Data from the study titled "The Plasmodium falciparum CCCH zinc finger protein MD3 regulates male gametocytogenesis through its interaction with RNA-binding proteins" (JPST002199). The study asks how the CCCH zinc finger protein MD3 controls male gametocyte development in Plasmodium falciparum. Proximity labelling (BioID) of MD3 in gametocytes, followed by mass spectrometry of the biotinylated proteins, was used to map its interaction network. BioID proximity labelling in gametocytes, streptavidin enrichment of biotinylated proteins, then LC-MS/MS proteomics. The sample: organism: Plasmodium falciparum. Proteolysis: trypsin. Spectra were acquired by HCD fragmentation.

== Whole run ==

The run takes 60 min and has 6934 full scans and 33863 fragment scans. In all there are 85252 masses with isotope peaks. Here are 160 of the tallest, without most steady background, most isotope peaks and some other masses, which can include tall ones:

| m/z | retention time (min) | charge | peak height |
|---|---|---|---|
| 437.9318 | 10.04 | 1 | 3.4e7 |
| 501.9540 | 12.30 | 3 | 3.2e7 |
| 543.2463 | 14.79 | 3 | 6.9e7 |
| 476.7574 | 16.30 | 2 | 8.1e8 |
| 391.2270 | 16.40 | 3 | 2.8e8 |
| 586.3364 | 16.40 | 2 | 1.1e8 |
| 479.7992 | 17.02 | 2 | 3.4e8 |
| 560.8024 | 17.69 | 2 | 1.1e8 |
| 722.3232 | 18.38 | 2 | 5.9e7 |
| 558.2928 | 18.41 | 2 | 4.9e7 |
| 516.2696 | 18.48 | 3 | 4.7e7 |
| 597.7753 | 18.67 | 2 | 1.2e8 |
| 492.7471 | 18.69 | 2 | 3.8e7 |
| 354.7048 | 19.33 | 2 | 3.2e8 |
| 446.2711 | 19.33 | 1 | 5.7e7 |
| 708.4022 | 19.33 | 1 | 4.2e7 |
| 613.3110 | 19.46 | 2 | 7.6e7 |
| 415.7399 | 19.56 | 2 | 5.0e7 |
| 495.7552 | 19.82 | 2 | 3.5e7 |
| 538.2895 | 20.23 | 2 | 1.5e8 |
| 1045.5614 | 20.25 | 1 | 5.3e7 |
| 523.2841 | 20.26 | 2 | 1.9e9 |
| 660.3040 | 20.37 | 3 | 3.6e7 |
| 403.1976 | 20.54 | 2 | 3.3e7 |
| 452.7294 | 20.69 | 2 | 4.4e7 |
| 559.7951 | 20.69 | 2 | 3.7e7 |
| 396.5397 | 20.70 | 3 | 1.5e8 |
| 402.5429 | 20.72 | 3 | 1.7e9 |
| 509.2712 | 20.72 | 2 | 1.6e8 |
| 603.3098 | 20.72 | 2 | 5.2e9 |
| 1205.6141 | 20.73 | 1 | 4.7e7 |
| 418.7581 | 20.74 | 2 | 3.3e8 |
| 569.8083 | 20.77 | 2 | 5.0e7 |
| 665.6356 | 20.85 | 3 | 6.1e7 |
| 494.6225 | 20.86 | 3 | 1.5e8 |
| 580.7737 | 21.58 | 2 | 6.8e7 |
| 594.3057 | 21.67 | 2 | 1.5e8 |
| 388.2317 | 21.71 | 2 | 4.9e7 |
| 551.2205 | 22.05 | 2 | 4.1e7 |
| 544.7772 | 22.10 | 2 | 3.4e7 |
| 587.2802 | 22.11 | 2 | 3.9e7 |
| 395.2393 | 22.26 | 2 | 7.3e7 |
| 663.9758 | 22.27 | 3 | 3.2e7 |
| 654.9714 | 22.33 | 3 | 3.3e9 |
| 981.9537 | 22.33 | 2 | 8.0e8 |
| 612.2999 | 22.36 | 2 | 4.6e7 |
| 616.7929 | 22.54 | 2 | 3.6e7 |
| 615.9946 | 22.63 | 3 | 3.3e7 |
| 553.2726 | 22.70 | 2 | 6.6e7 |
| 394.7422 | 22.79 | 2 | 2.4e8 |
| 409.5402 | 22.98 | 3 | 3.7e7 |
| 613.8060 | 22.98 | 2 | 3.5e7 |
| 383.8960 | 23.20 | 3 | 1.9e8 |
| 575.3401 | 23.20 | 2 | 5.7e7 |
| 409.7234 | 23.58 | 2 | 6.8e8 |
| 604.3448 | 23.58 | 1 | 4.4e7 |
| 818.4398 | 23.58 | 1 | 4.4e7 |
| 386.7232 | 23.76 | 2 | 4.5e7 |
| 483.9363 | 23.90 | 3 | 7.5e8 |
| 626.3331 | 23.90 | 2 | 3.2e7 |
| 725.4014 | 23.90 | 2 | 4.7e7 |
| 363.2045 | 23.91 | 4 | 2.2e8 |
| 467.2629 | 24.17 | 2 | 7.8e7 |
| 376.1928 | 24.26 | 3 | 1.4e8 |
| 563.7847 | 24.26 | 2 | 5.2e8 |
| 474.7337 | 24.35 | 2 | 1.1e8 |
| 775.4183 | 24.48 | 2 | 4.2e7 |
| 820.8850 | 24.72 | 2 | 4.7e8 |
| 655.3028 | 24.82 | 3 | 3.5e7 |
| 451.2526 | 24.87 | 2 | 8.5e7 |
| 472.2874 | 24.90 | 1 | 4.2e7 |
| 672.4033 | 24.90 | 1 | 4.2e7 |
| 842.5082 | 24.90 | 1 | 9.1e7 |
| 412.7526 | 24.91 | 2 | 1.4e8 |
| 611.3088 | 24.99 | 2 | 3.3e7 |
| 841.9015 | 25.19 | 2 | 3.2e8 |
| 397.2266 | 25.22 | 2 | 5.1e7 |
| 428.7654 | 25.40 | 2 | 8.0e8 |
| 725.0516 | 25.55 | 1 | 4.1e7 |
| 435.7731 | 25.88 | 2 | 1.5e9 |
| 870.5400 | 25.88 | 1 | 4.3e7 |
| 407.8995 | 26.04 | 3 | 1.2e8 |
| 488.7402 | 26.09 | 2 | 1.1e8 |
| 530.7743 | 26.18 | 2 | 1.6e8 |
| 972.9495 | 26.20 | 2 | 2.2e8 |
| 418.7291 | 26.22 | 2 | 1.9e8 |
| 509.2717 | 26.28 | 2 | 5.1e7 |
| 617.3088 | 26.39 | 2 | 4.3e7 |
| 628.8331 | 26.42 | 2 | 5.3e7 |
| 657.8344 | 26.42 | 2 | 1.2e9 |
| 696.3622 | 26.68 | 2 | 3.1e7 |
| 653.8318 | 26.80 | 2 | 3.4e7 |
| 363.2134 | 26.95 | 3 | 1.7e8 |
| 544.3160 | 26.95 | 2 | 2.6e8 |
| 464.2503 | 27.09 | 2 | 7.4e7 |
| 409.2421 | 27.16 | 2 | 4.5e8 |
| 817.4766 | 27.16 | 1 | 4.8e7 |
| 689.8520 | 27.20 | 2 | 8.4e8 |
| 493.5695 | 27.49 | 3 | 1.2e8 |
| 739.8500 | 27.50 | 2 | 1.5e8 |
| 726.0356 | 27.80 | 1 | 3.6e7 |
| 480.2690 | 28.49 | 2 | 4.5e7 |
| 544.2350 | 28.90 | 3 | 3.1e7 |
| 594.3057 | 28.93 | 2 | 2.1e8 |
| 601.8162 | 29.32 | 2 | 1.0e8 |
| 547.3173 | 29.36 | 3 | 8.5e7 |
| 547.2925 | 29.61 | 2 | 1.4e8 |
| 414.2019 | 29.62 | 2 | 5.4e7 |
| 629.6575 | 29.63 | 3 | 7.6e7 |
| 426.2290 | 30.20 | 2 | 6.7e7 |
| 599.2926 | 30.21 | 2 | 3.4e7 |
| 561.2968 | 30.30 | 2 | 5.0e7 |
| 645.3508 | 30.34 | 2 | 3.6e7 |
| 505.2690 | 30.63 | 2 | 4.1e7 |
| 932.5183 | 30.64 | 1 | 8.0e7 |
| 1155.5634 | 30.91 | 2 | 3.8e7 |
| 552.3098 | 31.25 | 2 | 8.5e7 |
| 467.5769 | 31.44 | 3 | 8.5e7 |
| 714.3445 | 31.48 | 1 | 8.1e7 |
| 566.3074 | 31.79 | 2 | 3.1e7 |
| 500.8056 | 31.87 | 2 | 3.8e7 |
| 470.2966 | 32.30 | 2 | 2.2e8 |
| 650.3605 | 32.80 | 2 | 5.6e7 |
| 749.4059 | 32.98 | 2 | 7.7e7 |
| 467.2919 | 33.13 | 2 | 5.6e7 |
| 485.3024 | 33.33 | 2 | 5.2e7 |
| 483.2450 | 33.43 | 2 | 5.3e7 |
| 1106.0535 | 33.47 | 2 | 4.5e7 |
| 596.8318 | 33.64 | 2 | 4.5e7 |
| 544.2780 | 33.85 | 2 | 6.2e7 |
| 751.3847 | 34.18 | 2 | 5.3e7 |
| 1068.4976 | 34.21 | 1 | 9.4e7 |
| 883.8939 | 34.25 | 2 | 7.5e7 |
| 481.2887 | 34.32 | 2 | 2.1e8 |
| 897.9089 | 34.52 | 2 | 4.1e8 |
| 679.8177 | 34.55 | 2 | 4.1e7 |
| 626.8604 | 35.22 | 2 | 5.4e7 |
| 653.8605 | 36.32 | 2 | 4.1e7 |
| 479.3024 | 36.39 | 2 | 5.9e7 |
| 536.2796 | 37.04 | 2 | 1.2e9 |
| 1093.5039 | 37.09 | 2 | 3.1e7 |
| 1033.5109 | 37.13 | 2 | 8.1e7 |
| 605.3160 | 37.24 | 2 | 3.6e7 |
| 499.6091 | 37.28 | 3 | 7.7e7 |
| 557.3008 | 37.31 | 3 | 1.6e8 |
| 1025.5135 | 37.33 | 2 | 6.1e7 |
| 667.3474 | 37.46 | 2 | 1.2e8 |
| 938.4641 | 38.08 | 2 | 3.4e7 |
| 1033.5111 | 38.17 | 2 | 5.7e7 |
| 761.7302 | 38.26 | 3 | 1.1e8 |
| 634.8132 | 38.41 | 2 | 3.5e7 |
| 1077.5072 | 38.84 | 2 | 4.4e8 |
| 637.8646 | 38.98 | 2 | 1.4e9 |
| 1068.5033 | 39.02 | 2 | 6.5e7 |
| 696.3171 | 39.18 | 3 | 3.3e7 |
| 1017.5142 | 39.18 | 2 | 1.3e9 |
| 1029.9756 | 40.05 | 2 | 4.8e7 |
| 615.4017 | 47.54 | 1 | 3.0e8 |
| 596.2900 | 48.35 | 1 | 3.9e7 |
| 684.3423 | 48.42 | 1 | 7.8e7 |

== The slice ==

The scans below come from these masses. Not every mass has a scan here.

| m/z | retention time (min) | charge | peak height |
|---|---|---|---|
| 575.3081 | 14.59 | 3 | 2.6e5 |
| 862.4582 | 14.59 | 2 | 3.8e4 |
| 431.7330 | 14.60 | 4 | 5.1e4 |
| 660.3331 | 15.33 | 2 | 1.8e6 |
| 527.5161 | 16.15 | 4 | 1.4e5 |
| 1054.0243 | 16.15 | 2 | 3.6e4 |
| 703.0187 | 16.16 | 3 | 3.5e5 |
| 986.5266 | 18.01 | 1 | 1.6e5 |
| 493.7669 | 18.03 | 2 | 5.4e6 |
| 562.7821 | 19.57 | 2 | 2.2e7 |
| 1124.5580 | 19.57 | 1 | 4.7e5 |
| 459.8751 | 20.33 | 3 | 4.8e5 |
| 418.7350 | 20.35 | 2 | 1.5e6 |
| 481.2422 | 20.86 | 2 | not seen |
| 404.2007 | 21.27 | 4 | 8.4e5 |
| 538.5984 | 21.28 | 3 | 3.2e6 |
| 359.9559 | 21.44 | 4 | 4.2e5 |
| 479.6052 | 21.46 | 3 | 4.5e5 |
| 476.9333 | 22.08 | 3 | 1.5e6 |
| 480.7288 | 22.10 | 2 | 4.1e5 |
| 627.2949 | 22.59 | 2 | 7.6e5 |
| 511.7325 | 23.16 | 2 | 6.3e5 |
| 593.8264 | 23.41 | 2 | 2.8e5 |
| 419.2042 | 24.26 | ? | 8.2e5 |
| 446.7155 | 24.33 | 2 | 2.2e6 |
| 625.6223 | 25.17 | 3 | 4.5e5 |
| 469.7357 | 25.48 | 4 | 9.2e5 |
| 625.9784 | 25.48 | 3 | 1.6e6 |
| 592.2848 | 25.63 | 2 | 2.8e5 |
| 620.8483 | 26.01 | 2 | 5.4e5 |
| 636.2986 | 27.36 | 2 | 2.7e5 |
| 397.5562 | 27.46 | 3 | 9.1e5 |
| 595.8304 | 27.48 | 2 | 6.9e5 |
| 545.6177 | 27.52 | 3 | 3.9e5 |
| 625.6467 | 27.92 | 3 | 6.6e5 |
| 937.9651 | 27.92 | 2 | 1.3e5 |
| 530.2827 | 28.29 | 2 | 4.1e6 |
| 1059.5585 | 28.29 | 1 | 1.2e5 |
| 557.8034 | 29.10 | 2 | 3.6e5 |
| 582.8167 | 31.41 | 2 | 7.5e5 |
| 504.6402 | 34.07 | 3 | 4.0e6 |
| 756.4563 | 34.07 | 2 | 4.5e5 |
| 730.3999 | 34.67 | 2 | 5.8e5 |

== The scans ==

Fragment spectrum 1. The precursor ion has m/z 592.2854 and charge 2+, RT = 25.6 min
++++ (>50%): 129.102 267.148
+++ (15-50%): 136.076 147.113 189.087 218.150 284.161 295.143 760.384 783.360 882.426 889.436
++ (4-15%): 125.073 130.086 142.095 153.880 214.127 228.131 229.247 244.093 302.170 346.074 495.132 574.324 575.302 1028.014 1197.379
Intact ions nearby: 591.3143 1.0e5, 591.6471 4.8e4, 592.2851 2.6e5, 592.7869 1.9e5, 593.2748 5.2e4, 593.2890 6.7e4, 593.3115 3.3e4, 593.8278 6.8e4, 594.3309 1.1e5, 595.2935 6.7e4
Call: FFEGEENIAK (very strong)
Assigned peaks:
147.113,y1
218.150,y2
574.324,y5
760.384,y7
889.436,y8
295.143,b2
129.102,y1-H2O
130.086,y1-NH3
267.148,a2
244.093,int(EN)

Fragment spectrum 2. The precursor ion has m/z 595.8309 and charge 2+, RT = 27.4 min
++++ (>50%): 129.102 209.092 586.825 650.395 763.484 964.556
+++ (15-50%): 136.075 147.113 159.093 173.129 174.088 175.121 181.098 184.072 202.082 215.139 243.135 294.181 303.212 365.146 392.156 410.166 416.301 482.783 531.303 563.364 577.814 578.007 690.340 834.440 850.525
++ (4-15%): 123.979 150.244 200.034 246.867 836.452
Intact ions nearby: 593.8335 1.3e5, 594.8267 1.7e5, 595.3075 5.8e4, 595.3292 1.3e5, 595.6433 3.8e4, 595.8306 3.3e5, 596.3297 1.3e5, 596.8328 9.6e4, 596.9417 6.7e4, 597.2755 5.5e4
Call: EPGGSLSFLRK (very strong)
Assigned peaks:
147.113,y1
303.212,y2
416.301,y3
563.364,y4
650.395,y5
763.484,y6
850.525,y7
964.556,y9
482.783,y9++
531.303,y10++
129.102,y1-H2O
209.092,b2-H2O
410.166,b5-H2O
586.825,p-H2O++
184.072,int(GGS-H2O)
202.082,int(GGS)

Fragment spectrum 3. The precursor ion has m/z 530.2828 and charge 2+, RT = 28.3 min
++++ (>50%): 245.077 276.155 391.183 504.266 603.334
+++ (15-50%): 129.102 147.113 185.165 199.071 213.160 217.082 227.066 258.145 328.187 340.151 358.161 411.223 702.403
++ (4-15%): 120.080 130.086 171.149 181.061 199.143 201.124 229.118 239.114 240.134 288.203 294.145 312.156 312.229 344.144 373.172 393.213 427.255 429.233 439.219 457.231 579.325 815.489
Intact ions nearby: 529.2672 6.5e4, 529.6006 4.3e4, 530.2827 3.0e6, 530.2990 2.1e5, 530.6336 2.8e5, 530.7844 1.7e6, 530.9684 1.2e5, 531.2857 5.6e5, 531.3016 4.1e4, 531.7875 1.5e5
Call: EDLVVIDEK (very strong)
Assigned peaks:
147.113,y1
276.155,y2
391.183,y3
504.266,y4
603.334,y5
702.403,y6
815.489,y7
245.077,b2
358.161,b3
457.231,b4
129.102,y1-H2O
130.086,y1-NH3
258.145,y2-H2O
373.172,y3-H2O
227.066,b2-H2O
340.151,b3-H2O
439.219,b4-H2O
217.082,a2
429.233,a4
171.149,int(VV-CO)
185.165,int(LV-CO)
199.143,int(VV)
201.124,int(DL-CO)
213.160,int(LV)
229.118,int(DL)
312.229,int(LVV)
328.187,int(DLV)
427.255,int(DLVV)

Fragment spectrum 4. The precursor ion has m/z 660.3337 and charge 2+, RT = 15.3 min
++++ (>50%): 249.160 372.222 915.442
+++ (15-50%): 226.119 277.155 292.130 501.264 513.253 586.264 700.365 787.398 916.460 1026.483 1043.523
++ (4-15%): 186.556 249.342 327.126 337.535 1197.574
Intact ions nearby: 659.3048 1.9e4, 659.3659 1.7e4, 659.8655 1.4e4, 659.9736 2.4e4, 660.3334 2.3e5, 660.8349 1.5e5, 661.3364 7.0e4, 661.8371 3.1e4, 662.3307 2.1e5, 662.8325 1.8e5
Call: IYQGASAQEPQK (very strong)
Assigned peaks:
372.222,y3
501.264,y4
700.365,y6
787.398,y7
915.442,y9
1043.523,y10
277.155,b2
1026.483,y10-NH3
513.253,y10-H2O++
249.160,a2
226.119,int(PQ)
292.130,int(YQ)

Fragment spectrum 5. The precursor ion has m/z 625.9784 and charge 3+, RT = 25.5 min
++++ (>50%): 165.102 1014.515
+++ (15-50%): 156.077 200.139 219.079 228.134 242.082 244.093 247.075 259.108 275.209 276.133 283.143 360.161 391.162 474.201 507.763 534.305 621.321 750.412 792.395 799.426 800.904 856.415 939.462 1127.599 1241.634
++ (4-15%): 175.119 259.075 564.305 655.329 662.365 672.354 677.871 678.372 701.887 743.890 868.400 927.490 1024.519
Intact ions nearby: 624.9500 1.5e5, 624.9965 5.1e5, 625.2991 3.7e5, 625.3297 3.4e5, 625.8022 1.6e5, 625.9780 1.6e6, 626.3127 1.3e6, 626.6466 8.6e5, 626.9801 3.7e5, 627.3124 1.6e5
Call: FQDMLNISQHQC[Carbamidomethyl]VKK (very strong)
Assigned peaks:
275.209,y2
534.305,y4
662.365,y5
799.426,y6
927.490,y7
1014.515,y8
507.763,y8++
1127.599,y9
564.305,y9++
1241.634,y10
621.321,y10++
677.871,y11++
800.904,y13++
276.133,b2
391.162,b3
792.395,y13-NH3++
259.108,b2-NH3
856.415,b14-H2O++
200.139,int(LN-CO)
219.079,int(DM-CO)
228.134,int(LN)
244.093,int(QD)
247.075,int(DM)
360.161,int(DML)
474.201,int(DMLN)
678.372,y11++ 13C

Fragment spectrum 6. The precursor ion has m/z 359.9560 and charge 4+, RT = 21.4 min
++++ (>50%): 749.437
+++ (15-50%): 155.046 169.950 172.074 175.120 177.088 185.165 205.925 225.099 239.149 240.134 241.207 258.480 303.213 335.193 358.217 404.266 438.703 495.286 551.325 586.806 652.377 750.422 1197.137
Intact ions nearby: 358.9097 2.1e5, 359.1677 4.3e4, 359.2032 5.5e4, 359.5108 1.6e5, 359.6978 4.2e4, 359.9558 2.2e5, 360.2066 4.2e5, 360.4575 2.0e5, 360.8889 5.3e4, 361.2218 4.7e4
Call: FGNLQKPTFTKR (very strong)
Assigned peaks:
175.120,y1
303.213,y2
404.266,y3
551.325,y4
652.377,y5
749.437,y6

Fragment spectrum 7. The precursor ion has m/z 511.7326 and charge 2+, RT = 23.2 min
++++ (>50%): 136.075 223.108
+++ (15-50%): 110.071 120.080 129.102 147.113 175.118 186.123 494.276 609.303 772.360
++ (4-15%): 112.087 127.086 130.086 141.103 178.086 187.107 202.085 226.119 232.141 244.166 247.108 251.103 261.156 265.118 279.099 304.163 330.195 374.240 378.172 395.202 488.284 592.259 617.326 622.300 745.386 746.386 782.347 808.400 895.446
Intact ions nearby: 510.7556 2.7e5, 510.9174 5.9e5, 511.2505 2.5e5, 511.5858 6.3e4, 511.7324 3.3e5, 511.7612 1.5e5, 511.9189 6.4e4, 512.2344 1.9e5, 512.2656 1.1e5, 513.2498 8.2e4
Call: SYYDVYGR (very strong)
Assigned peaks:
175.118,y1
232.141,y2
395.202,y3
494.276,y4
609.303,y5
772.360,y6
251.103,b2
378.172,y3-NH3
223.108,a2
279.099,int(YD)
112.087,Imm-R-NH3
136.075,Imm-Y

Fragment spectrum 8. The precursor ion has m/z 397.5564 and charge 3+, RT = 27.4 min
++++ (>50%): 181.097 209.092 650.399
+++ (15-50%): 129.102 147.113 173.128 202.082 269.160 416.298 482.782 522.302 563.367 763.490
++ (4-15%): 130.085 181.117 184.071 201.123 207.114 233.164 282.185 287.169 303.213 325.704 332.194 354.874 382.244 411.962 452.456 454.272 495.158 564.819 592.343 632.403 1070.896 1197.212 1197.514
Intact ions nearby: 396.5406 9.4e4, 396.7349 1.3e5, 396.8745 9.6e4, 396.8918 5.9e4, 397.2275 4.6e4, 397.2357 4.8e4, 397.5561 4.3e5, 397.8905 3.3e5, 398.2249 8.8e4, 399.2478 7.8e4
Same neutral mass as scan 2, at another charge and at about the same time. The peaks in common include scan 2's y1, y2, y3, y4, y5, y6 and y9++.
Call: EPGGSLSFLRK (very strong)
Assigned peaks:
147.113,y1
303.213,y2
416.298,y3
563.367,y4
282.185,y4++
650.399,y5
325.704,y5++
763.490,y6
382.244,y6++
454.272,y8++
482.782,y9++
129.102,y1-H2O
130.085,y1-NH3
522.302,y10-H2O++
209.092,b2-H2O
173.128,int(SL-CO)
184.071,int(GGS-H2O)
201.123,int(SL)
202.082,int(GGS)

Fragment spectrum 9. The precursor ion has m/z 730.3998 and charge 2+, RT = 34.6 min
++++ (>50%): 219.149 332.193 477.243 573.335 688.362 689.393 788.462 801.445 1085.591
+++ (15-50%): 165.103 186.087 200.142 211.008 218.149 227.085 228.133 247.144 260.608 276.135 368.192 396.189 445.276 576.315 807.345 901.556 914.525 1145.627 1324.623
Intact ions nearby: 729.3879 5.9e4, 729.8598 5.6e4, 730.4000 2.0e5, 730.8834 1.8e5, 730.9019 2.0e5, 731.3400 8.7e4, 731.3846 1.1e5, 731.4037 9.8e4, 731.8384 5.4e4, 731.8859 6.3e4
Call: VFQGNILDQINAK (very strong)
Assigned peaks:
218.149,y2
332.193,y3
445.276,y4
573.335,y5
688.362,y6
801.445,y7
914.525,y8
1085.591,y10
247.144,b2
219.149,a2
186.087,int(QG)
228.133,int(NI)
276.135,int(FQ)

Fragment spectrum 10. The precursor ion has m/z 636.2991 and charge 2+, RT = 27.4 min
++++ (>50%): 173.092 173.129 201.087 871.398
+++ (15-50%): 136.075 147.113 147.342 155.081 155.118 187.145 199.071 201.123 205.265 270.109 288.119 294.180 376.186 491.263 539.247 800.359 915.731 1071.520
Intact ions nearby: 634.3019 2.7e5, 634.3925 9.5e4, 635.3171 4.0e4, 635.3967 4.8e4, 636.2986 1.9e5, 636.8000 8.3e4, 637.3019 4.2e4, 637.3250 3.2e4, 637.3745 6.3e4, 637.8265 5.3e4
Call: AESIANFYNDK (very strong)
Assigned peaks:
147.113,y1
376.186,y3
539.247,y4
800.359,y6
871.398,y7
1071.520,y9
201.087,b2
288.119,b3
270.109,b3-H2O
173.092,a2
173.129,int(SI-CO)
201.123,int(SI)
136.075,Imm-Y

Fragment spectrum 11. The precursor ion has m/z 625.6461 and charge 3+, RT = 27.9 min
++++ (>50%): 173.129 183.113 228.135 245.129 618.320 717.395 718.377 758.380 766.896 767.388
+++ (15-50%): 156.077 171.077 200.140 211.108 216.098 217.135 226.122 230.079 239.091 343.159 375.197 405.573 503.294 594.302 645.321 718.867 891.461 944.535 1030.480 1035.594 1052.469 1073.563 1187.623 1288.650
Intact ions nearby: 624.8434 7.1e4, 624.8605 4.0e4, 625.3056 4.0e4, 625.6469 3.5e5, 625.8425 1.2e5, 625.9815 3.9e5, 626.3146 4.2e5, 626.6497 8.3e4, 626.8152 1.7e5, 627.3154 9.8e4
Call: INDPFTNENIVDKGNGK (very strong)
Assigned peaks:
375.197,y4
503.294,y5
618.320,y6
717.395,y7
1073.563,y10
1187.623,y11
594.302,y11++
1288.650,y12
718.377,y13++
766.896,y14++
228.135,b2
343.159,b3
758.380,y14-NH3++
211.108,b2-NH3
200.140,a2
216.098,int(TN)
217.135,int(PF-CO)
230.079,int(ND)
245.129,int(PF)

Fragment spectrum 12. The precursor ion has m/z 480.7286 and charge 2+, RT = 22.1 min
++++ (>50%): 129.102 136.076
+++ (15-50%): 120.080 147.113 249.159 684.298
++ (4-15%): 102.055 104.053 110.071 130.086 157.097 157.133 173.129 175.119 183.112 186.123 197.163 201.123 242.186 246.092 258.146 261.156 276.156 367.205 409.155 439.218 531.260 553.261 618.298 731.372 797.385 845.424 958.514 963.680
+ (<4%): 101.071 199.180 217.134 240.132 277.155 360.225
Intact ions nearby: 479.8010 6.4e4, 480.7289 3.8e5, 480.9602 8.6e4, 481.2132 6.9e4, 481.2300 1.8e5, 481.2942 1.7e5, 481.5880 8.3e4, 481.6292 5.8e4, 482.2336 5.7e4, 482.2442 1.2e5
Call: YIMNYEK (very strong)
Assigned peaks:
147.113,y1
276.156,y2
439.218,y3
553.261,y4
684.298,y5
797.385,y6
277.155,b2
129.102,y1-H2O
130.086,y1-NH3
258.146,y2-H2O
249.159,a2
246.092,int(MN)
409.155,int(MNY)
102.055,Imm-E
104.053,Imm-M
136.076,Imm-Y

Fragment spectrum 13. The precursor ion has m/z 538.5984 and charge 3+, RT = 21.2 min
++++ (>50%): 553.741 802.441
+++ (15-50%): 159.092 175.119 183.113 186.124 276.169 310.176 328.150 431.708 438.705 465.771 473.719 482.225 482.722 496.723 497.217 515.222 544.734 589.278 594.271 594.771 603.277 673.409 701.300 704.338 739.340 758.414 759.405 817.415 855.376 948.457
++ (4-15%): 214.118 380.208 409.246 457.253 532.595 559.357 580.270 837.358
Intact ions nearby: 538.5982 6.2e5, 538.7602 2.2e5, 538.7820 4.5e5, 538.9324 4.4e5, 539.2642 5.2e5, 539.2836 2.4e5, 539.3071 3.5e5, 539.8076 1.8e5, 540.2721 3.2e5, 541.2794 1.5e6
Call: EDNRWPGHNVVYK (very strong)
Assigned peaks:
310.176,y2
409.246,y3
759.405,y6
380.208,y6++
457.253,y8++
515.222,b4
701.300,b5
855.376,b7
496.723,b8++
553.741,b9++
603.277,b10++
497.217,b4-H2O
837.358,b7-H2O
544.734,b9-H2O++
594.271,b10-H2O++
594.771,b10-NH3++
532.595,p-H2O+++
186.124,int(NV-CO)
214.118,int(NV)
159.092,Imm-W

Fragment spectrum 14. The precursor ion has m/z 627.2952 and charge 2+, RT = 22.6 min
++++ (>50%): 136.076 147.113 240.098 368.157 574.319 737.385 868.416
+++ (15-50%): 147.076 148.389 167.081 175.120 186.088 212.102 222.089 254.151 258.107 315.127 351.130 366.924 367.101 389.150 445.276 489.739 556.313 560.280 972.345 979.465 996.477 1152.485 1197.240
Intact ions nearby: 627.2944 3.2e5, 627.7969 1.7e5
Call: EQQMYENALK (very strong)
Assigned peaks:
147.113,y1
445.276,y4
574.319,y5
737.385,y6
868.416,y7
996.477,y8
258.107,b2
556.313,y5-H2O
979.465,y8-NH3
489.739,y8-H2O++
240.098,b2-H2O
368.157,b3-H2O
186.088,int(NA)
315.127,int(ENA)
136.076,Imm-Y

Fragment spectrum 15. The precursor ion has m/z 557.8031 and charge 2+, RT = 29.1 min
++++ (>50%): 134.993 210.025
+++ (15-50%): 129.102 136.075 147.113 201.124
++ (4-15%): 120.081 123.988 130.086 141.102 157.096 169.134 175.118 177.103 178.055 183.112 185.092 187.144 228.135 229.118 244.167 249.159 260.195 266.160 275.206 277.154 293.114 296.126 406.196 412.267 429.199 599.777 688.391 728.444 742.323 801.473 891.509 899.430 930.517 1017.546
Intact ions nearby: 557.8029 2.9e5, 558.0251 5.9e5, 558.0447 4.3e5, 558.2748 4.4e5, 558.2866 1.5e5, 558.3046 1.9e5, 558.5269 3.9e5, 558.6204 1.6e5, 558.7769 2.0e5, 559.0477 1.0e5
Call: PSEIEDAIIK (very strong)
Assigned peaks:
147.113,y1
260.195,y2
688.391,y6
801.473,y7
930.517,y8
1017.546,y9
185.092,b2
742.323,b7
129.102,y1-H2O
130.086,y1-NH3
296.126,b3-H2O
157.096,a2

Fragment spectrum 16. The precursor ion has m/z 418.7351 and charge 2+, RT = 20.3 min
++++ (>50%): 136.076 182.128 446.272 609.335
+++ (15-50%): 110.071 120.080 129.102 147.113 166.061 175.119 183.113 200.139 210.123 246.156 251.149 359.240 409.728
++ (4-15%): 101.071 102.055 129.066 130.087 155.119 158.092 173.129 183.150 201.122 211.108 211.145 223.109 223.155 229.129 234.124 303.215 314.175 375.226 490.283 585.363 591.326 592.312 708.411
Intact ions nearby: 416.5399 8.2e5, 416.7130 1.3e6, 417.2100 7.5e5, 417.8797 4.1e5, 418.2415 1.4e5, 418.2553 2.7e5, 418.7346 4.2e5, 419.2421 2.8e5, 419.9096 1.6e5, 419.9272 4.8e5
Call: QVYSIAR (very strong)
Assigned peaks:
175.119,y1
246.156,y2
359.240,y3
446.272,y4
609.335,y5
158.092,y1-NH3
229.129,y2-NH3
591.326,y5-H2O
592.312,y5-NH3
210.123,b2-H2O
211.108,b2-NH3
101.071,a1
200.139,a2
409.728,p-H2O++
173.129,int(SI-CO)
183.113,int(SI-H2O)
201.122,int(SI)
136.076,Imm-Y

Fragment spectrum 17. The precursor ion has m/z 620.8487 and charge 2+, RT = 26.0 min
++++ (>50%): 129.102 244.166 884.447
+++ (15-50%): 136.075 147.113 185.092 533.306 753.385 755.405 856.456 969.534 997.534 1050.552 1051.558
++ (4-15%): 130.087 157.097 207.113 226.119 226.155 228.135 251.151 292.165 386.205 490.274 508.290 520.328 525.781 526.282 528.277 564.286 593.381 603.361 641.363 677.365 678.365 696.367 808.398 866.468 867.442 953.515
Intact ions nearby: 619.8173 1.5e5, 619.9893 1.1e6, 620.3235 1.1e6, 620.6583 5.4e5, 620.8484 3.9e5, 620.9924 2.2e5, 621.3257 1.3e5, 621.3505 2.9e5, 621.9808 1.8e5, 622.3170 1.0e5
Call: RELEINELPK (very strong)
Assigned peaks:
147.113,y1
244.166,y2
528.277,b4
641.363,b5
755.405,b6
884.447,b7
997.534,b8
129.102,y1-H2O
130.087,y1-NH3
226.155,y2-H2O
856.456,a7
969.534,a8
Probable co-eluting peptide: YKGTNLMPSIGYGSNKK, 3+, precursor 619.99. Ions: b2 292.165, y5 533.306, b6 677.365, y6 696.367, y7 753.385, b7 808.398, y8 866.468, y10 1050.552

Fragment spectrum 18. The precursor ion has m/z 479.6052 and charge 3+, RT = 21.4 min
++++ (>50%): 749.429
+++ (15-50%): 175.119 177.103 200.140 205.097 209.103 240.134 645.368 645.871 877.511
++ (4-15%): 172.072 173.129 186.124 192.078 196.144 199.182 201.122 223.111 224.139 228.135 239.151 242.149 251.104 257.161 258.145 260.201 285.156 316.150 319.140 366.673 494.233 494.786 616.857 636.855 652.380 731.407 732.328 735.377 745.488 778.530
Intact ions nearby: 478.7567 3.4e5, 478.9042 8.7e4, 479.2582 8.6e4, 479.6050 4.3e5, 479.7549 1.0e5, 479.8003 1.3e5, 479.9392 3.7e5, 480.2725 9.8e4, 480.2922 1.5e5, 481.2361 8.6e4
The same neutral mass as scan 6, in a different charge state and at about the same time. Shared peaks include that scan's y1, y5 and y6.
Call: FGNLQKPTFTKR (very strong)
Assigned peaks:
175.119,y1
652.380,y5
749.429,y6
616.857,y10++
645.368,y11++
205.097,b2
319.140,b3
494.786,y8-NH3++
636.855,y11-NH3++
177.103,a2
172.072,int(GN)
200.140,int(NL-CO)
228.135,int(NL)
242.149,int(LQ)
257.161,int(QK)
285.156,int(GNL)
645.871,y11++ 13C

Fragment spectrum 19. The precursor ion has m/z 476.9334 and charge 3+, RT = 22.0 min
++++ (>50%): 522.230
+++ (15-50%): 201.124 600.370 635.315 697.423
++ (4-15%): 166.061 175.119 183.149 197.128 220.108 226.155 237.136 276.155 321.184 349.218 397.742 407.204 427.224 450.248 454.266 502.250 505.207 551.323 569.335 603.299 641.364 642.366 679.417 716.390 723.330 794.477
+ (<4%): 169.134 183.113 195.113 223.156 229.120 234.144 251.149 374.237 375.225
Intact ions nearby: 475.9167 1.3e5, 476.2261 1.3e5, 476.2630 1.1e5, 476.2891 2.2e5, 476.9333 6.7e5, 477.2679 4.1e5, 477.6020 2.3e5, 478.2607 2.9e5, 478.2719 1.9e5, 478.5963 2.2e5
Call: RSYDIPPPKLDK (very strong)
Assigned peaks:
375.225,y3
600.370,y5
697.423,y6
349.218,y6++
794.477,y7
397.742,y7++
407.204,b3
522.230,b4
635.315,b5
679.417,y6-H2O
505.207,b4-NH3
195.113,int(PP)
201.124,int(DI-CO)
226.155,int(PK)
229.120,int(DI)
454.266,int(PKLD)
551.323,int(PPKLD)

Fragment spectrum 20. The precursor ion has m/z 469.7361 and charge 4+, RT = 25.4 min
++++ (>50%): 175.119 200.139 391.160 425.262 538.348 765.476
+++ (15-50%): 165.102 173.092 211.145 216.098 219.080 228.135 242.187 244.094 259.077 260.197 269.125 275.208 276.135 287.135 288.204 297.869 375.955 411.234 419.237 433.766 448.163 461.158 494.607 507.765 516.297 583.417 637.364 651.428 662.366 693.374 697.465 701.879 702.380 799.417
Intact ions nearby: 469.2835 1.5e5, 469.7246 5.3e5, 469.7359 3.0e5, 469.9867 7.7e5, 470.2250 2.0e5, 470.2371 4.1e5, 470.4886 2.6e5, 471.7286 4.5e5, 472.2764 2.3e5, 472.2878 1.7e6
The same neutral mass as scan 5, at another charge and at about the same time. The peaks in common include scan 5's b2, b3, y2, y5, y6 and y8++.
Call: FQDMLNISQHQC[Carbamidomethyl]VKK (strong)
Assigned peaks:
275.208,y2
662.366,y5
799.417,y6
507.765,y8++
276.135,b2
391.160,b3
516.297,y4-H2O

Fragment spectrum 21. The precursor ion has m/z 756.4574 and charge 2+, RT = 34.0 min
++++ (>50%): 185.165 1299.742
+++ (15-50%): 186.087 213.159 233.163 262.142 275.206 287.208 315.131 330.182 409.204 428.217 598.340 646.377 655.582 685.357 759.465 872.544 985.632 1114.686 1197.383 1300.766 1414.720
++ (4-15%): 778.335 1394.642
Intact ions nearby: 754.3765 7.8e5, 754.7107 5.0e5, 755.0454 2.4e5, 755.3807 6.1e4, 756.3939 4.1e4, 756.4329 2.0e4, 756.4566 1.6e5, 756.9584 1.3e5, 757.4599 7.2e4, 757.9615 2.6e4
Call: VIGQEIIIEEIKK (very strong)
Assigned peaks:
275.206,y2
646.377,y5
759.465,y6
872.544,y7
985.632,y8
1114.686,y9
1299.742,y11
213.159,b2
185.165,a2
186.087,int(GQ)
315.131,int(GQE)
428.217,int(IGQE)

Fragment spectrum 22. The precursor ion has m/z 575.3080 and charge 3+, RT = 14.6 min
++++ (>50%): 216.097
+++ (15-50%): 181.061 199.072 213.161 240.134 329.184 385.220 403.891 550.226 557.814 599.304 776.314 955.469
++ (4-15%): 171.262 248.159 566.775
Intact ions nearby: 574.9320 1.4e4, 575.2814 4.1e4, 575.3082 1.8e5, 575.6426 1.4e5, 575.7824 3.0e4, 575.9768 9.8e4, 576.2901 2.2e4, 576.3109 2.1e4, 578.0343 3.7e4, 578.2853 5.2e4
Call: SQIVVNKQNDNVHTK (strong)
Assigned peaks:
248.159,y2
385.220,y3
955.469,y8
599.304,y10++
216.097,b2
329.184,b3
199.072,b2-NH3
213.161,int(IV)

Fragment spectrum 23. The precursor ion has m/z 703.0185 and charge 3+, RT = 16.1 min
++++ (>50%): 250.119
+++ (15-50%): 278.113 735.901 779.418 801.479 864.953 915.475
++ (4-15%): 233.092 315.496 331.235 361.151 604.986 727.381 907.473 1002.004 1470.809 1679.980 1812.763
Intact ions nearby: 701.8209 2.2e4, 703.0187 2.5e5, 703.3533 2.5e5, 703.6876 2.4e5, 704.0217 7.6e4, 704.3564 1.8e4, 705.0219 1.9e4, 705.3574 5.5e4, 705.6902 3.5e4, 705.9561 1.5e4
Call: NYTGNSPSENNKKVNEALK (strong)
Assigned peaks:
331.235,y3
801.479,y7
1470.809,y13
735.901,y13++
779.418,y14++
864.953,y16++
915.475,y17++
278.113,b2
727.381,y13-NH3++
361.151,b3-H2O
250.119,a2

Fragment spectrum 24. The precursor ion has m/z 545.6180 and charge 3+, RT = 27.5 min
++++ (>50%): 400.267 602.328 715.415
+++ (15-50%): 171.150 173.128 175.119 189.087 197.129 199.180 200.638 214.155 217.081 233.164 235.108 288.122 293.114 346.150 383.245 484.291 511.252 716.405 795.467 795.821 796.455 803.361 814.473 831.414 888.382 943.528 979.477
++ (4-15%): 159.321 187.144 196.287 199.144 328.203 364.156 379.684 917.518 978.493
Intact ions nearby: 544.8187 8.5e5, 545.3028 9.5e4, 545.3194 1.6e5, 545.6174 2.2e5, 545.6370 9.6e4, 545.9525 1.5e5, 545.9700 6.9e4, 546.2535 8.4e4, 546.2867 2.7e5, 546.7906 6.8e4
Call: QISEAYEVLSDPKR (strong)
Assigned peaks:
175.119,y1
400.267,y3
200.638,y3++
602.328,y5
715.415,y6
814.473,y7
943.528,y8
383.245,y3-NH3
796.455,y7-H2O
511.252,b5-H2O
803.361,b7-H2O
214.155,a2
189.087,int(SE-CO)
217.081,int(SE)
235.108,int(AY)
288.122,int(SEA)
293.114,int(YE)

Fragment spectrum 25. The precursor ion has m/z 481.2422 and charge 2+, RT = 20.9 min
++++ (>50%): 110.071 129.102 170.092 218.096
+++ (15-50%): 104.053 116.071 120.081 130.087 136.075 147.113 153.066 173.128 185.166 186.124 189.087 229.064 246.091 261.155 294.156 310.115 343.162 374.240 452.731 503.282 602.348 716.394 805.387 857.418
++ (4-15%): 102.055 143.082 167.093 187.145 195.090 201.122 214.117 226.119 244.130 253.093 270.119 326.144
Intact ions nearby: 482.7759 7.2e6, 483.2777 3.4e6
Call: NMNVELNK (very strong)
Assigned peaks:
147.113,y1
261.155,y2
374.240,y3
503.282,y4
602.348,y5
716.394,y6
246.091,b2
129.102,y1-H2O
130.087,y1-NH3
244.130,y2-NH3
229.064,b2-NH3
218.096,a2
343.162,int(NVE)
102.055,Imm-E
104.053,Imm-M

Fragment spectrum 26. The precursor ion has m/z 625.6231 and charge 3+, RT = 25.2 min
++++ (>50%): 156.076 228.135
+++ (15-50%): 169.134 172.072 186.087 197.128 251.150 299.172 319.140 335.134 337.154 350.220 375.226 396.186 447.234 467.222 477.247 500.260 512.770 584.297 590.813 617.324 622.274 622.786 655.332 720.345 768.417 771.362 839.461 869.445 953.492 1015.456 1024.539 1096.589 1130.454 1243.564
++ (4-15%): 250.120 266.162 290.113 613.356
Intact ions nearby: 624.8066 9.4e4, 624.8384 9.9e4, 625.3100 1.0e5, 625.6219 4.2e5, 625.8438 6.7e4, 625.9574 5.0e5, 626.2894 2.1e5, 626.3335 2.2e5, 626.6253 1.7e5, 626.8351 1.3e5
Call: NGYTPVLDCHTSHISCK (very strong)
Assigned peaks:
250.120,y2
337.154,y3
1015.456,y9
1130.454,y10
1243.564,y11
622.274,y11++
720.345,y13++
172.072,b2
335.134,b3
319.140,y3-H2O

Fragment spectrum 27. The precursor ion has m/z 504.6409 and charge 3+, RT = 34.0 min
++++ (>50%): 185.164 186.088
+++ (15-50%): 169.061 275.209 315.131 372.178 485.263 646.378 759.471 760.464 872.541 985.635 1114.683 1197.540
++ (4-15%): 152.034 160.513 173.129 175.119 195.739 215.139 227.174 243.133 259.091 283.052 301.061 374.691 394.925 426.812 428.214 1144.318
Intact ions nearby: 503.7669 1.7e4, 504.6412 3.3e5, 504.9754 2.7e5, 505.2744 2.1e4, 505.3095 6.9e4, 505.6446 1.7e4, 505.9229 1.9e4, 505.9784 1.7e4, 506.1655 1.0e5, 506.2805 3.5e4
Same neutral mass as scan 21, at another charge and at about the same time. Recurring here: that scan's y2, y5, y6, y7, y8 and y9.
Call: VIGQEIIIEEIKK (very strong)
Assigned peaks:
275.209,y2
646.378,y5
759.471,y6
872.541,y7
985.635,y8
1114.683,y9
185.164,a2
186.088,int(GQ)
315.131,int(GQE)
372.178,int(IEE)
428.214,int(IGQE)
485.263,int(IIEE)

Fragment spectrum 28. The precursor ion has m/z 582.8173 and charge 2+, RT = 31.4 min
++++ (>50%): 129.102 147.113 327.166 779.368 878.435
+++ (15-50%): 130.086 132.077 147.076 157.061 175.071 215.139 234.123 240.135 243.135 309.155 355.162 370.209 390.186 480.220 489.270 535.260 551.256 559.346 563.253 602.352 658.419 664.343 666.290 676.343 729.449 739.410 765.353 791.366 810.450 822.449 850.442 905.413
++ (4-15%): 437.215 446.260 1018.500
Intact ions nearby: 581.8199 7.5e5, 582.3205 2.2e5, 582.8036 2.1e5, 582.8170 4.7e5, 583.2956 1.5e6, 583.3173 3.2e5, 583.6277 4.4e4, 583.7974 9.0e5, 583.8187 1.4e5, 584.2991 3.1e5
Call: SSNFAVLAVEK (very strong)
Assigned peaks:
147.113,y1
446.260,y4
559.346,y5
658.419,y6
729.449,y7
175.071,b2
129.102,y1-H2O
130.086,y1-NH3
157.061,b2-H2O
147.076,a2

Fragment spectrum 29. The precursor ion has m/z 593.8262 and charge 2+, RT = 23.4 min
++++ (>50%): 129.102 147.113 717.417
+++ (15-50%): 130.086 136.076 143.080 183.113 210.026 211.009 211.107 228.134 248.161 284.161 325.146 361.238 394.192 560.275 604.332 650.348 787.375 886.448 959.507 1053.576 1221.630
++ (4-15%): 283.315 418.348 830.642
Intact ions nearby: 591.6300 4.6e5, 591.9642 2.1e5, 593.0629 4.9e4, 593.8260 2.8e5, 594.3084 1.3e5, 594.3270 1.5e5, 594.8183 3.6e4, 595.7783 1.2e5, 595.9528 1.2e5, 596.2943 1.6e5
Call: LNNQINELTK (very strong)
Assigned peaks:
147.113,y1
248.161,y2
604.332,y5
717.417,y6
228.134,b2
129.102,y1-H2O
130.086,y1-NH3
211.107,b2-NH3

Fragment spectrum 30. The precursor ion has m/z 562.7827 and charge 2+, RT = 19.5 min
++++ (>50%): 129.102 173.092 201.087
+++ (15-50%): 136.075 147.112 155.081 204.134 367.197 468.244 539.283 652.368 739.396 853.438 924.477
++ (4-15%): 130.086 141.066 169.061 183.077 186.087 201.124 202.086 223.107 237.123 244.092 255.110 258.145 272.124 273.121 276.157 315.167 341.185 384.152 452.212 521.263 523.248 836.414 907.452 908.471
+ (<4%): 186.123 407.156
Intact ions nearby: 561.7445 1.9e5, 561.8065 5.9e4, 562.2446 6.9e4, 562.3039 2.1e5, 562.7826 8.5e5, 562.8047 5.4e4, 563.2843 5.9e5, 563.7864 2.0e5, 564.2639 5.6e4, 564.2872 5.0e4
Call: AEANSLATYGK (very strong)
Assigned peaks:
147.112,y1
204.134,y2
367.197,y3
468.244,y4
539.283,y5
652.368,y6
739.396,y7
853.438,y8
924.477,y9
201.087,b2
272.124,b3
129.102,y1-H2O
130.086,y1-NH3
186.123,y2-H2O
836.414,y8-NH3
907.452,y9-NH3
183.077,b2-H2O
173.092,a2
186.087,int(AN)
201.124,int(SL)
255.110,int(ANS-H2O)
273.121,int(ANS)
315.167,int(NSL)
136.075,Imm-Y

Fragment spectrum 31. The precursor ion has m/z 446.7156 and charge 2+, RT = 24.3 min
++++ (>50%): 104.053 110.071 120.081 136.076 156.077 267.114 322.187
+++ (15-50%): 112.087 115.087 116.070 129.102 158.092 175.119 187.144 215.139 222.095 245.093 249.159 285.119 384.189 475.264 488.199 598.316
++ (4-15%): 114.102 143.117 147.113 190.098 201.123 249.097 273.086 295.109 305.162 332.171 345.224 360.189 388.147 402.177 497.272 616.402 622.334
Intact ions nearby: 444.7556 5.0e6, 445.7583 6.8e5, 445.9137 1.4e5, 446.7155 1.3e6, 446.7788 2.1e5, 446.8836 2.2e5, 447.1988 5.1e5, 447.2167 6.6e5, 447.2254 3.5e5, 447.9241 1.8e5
Call: MYTIVEH (very strong)
Assigned peaks:
156.077,y1
285.119,y2
384.189,y3
497.272,y4
598.316,y5
295.109,b2
267.114,a2
187.144,int(TI-CO)
215.139,int(TI)
104.053,Imm-M
110.071,Imm-H
136.076,Imm-Y

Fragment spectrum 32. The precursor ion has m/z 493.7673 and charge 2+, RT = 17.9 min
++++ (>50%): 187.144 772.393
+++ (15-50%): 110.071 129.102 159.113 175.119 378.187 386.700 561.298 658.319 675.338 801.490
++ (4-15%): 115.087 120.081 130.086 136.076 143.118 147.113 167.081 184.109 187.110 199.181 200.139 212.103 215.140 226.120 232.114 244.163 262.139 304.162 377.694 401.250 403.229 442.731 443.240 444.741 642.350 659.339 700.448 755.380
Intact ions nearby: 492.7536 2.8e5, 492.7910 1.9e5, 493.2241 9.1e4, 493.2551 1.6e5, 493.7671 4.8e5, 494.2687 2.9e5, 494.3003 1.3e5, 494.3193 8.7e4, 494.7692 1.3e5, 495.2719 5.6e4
Call: TLPNGTVER (very strong)
Assigned peaks:
175.119,y1
304.162,y2
403.229,y3
561.298,y5
675.338,y6
772.393,y7
386.700,y7++
443.240,y8++
215.140,b2
658.319,y6-NH3
755.380,y7-NH3
377.694,y7-H2O++
378.187,y7-NH3++
187.144,a2
184.109,int(PN-CO)
212.103,int(PN)

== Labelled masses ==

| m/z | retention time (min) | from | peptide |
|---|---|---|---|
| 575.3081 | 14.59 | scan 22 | SQIVVNKQNDNVHTK |
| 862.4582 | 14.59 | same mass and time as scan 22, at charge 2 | SQIVVNKQNDNVHTK |
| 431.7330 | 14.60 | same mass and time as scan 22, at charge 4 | SQIVVNKQNDNVHTK |
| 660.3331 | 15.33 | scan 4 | IYQGASAQEPQK |
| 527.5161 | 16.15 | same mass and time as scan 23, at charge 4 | NYTGNSPSENNKKVNEALK |
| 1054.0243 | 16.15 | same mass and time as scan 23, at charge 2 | NYTGNSPSENNKKVNEALK |
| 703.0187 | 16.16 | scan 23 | NYTGNSPSENNKKVNEALK |
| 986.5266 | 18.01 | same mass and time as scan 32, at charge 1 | TLPNGTVER |
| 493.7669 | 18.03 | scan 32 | TLPNGTVER |
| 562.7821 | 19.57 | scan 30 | AEANSLATYGK |
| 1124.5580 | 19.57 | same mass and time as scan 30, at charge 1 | AEANSLATYGK |
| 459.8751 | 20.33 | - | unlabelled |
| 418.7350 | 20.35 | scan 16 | QVYSIAR |
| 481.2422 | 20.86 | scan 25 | NMNVELNK |
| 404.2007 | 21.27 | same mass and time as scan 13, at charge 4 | EDNRWPGHNVVYK |
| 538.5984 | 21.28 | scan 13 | EDNRWPGHNVVYK |
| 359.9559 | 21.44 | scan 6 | FGNLQKPTFTKR |
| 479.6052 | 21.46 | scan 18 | FGNLQKPTFTKR |
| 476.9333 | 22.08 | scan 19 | RSYDIPPPKLDK |
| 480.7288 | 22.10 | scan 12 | YIMNYEK |
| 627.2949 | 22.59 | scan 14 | EQQMYENALK |
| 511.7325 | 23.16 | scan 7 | SYYDVYGR |
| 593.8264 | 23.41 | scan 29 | LNNQINELTK |
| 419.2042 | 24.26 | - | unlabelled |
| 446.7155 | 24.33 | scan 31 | MYTIVEH |
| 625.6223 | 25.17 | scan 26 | NGYTPVLDCHTSHISCK |
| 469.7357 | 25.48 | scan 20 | FQDMLNISQHQC[Carbamidomethyl]VKK |
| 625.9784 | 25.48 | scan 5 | FQDMLNISQHQC[Carbamidomethyl]VKK |
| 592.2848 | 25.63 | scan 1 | FFEGEENIAK |
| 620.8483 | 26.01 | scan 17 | RELEINELPK |
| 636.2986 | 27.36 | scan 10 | AESIANFYNDK |
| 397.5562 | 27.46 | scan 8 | EPGGSLSFLRK |
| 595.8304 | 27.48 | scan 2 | EPGGSLSFLRK |
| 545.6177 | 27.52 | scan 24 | QISEAYEVLSDPKR |
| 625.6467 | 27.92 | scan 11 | INDPFTNENIVDKGNGK |
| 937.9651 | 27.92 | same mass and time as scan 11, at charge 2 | INDPFTNENIVDKGNGK |
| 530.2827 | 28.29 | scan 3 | EDLVVIDEK |
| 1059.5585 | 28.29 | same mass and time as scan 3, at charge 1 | EDLVVIDEK |
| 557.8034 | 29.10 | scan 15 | PSEIEDAIIK |
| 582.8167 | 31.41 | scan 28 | SSNFAVLAVEK |
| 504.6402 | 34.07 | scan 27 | VIGQEIIIEEIKK |
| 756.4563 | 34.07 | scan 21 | VIGQEIIIEEIKK |
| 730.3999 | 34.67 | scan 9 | VFQGNILDQINAK |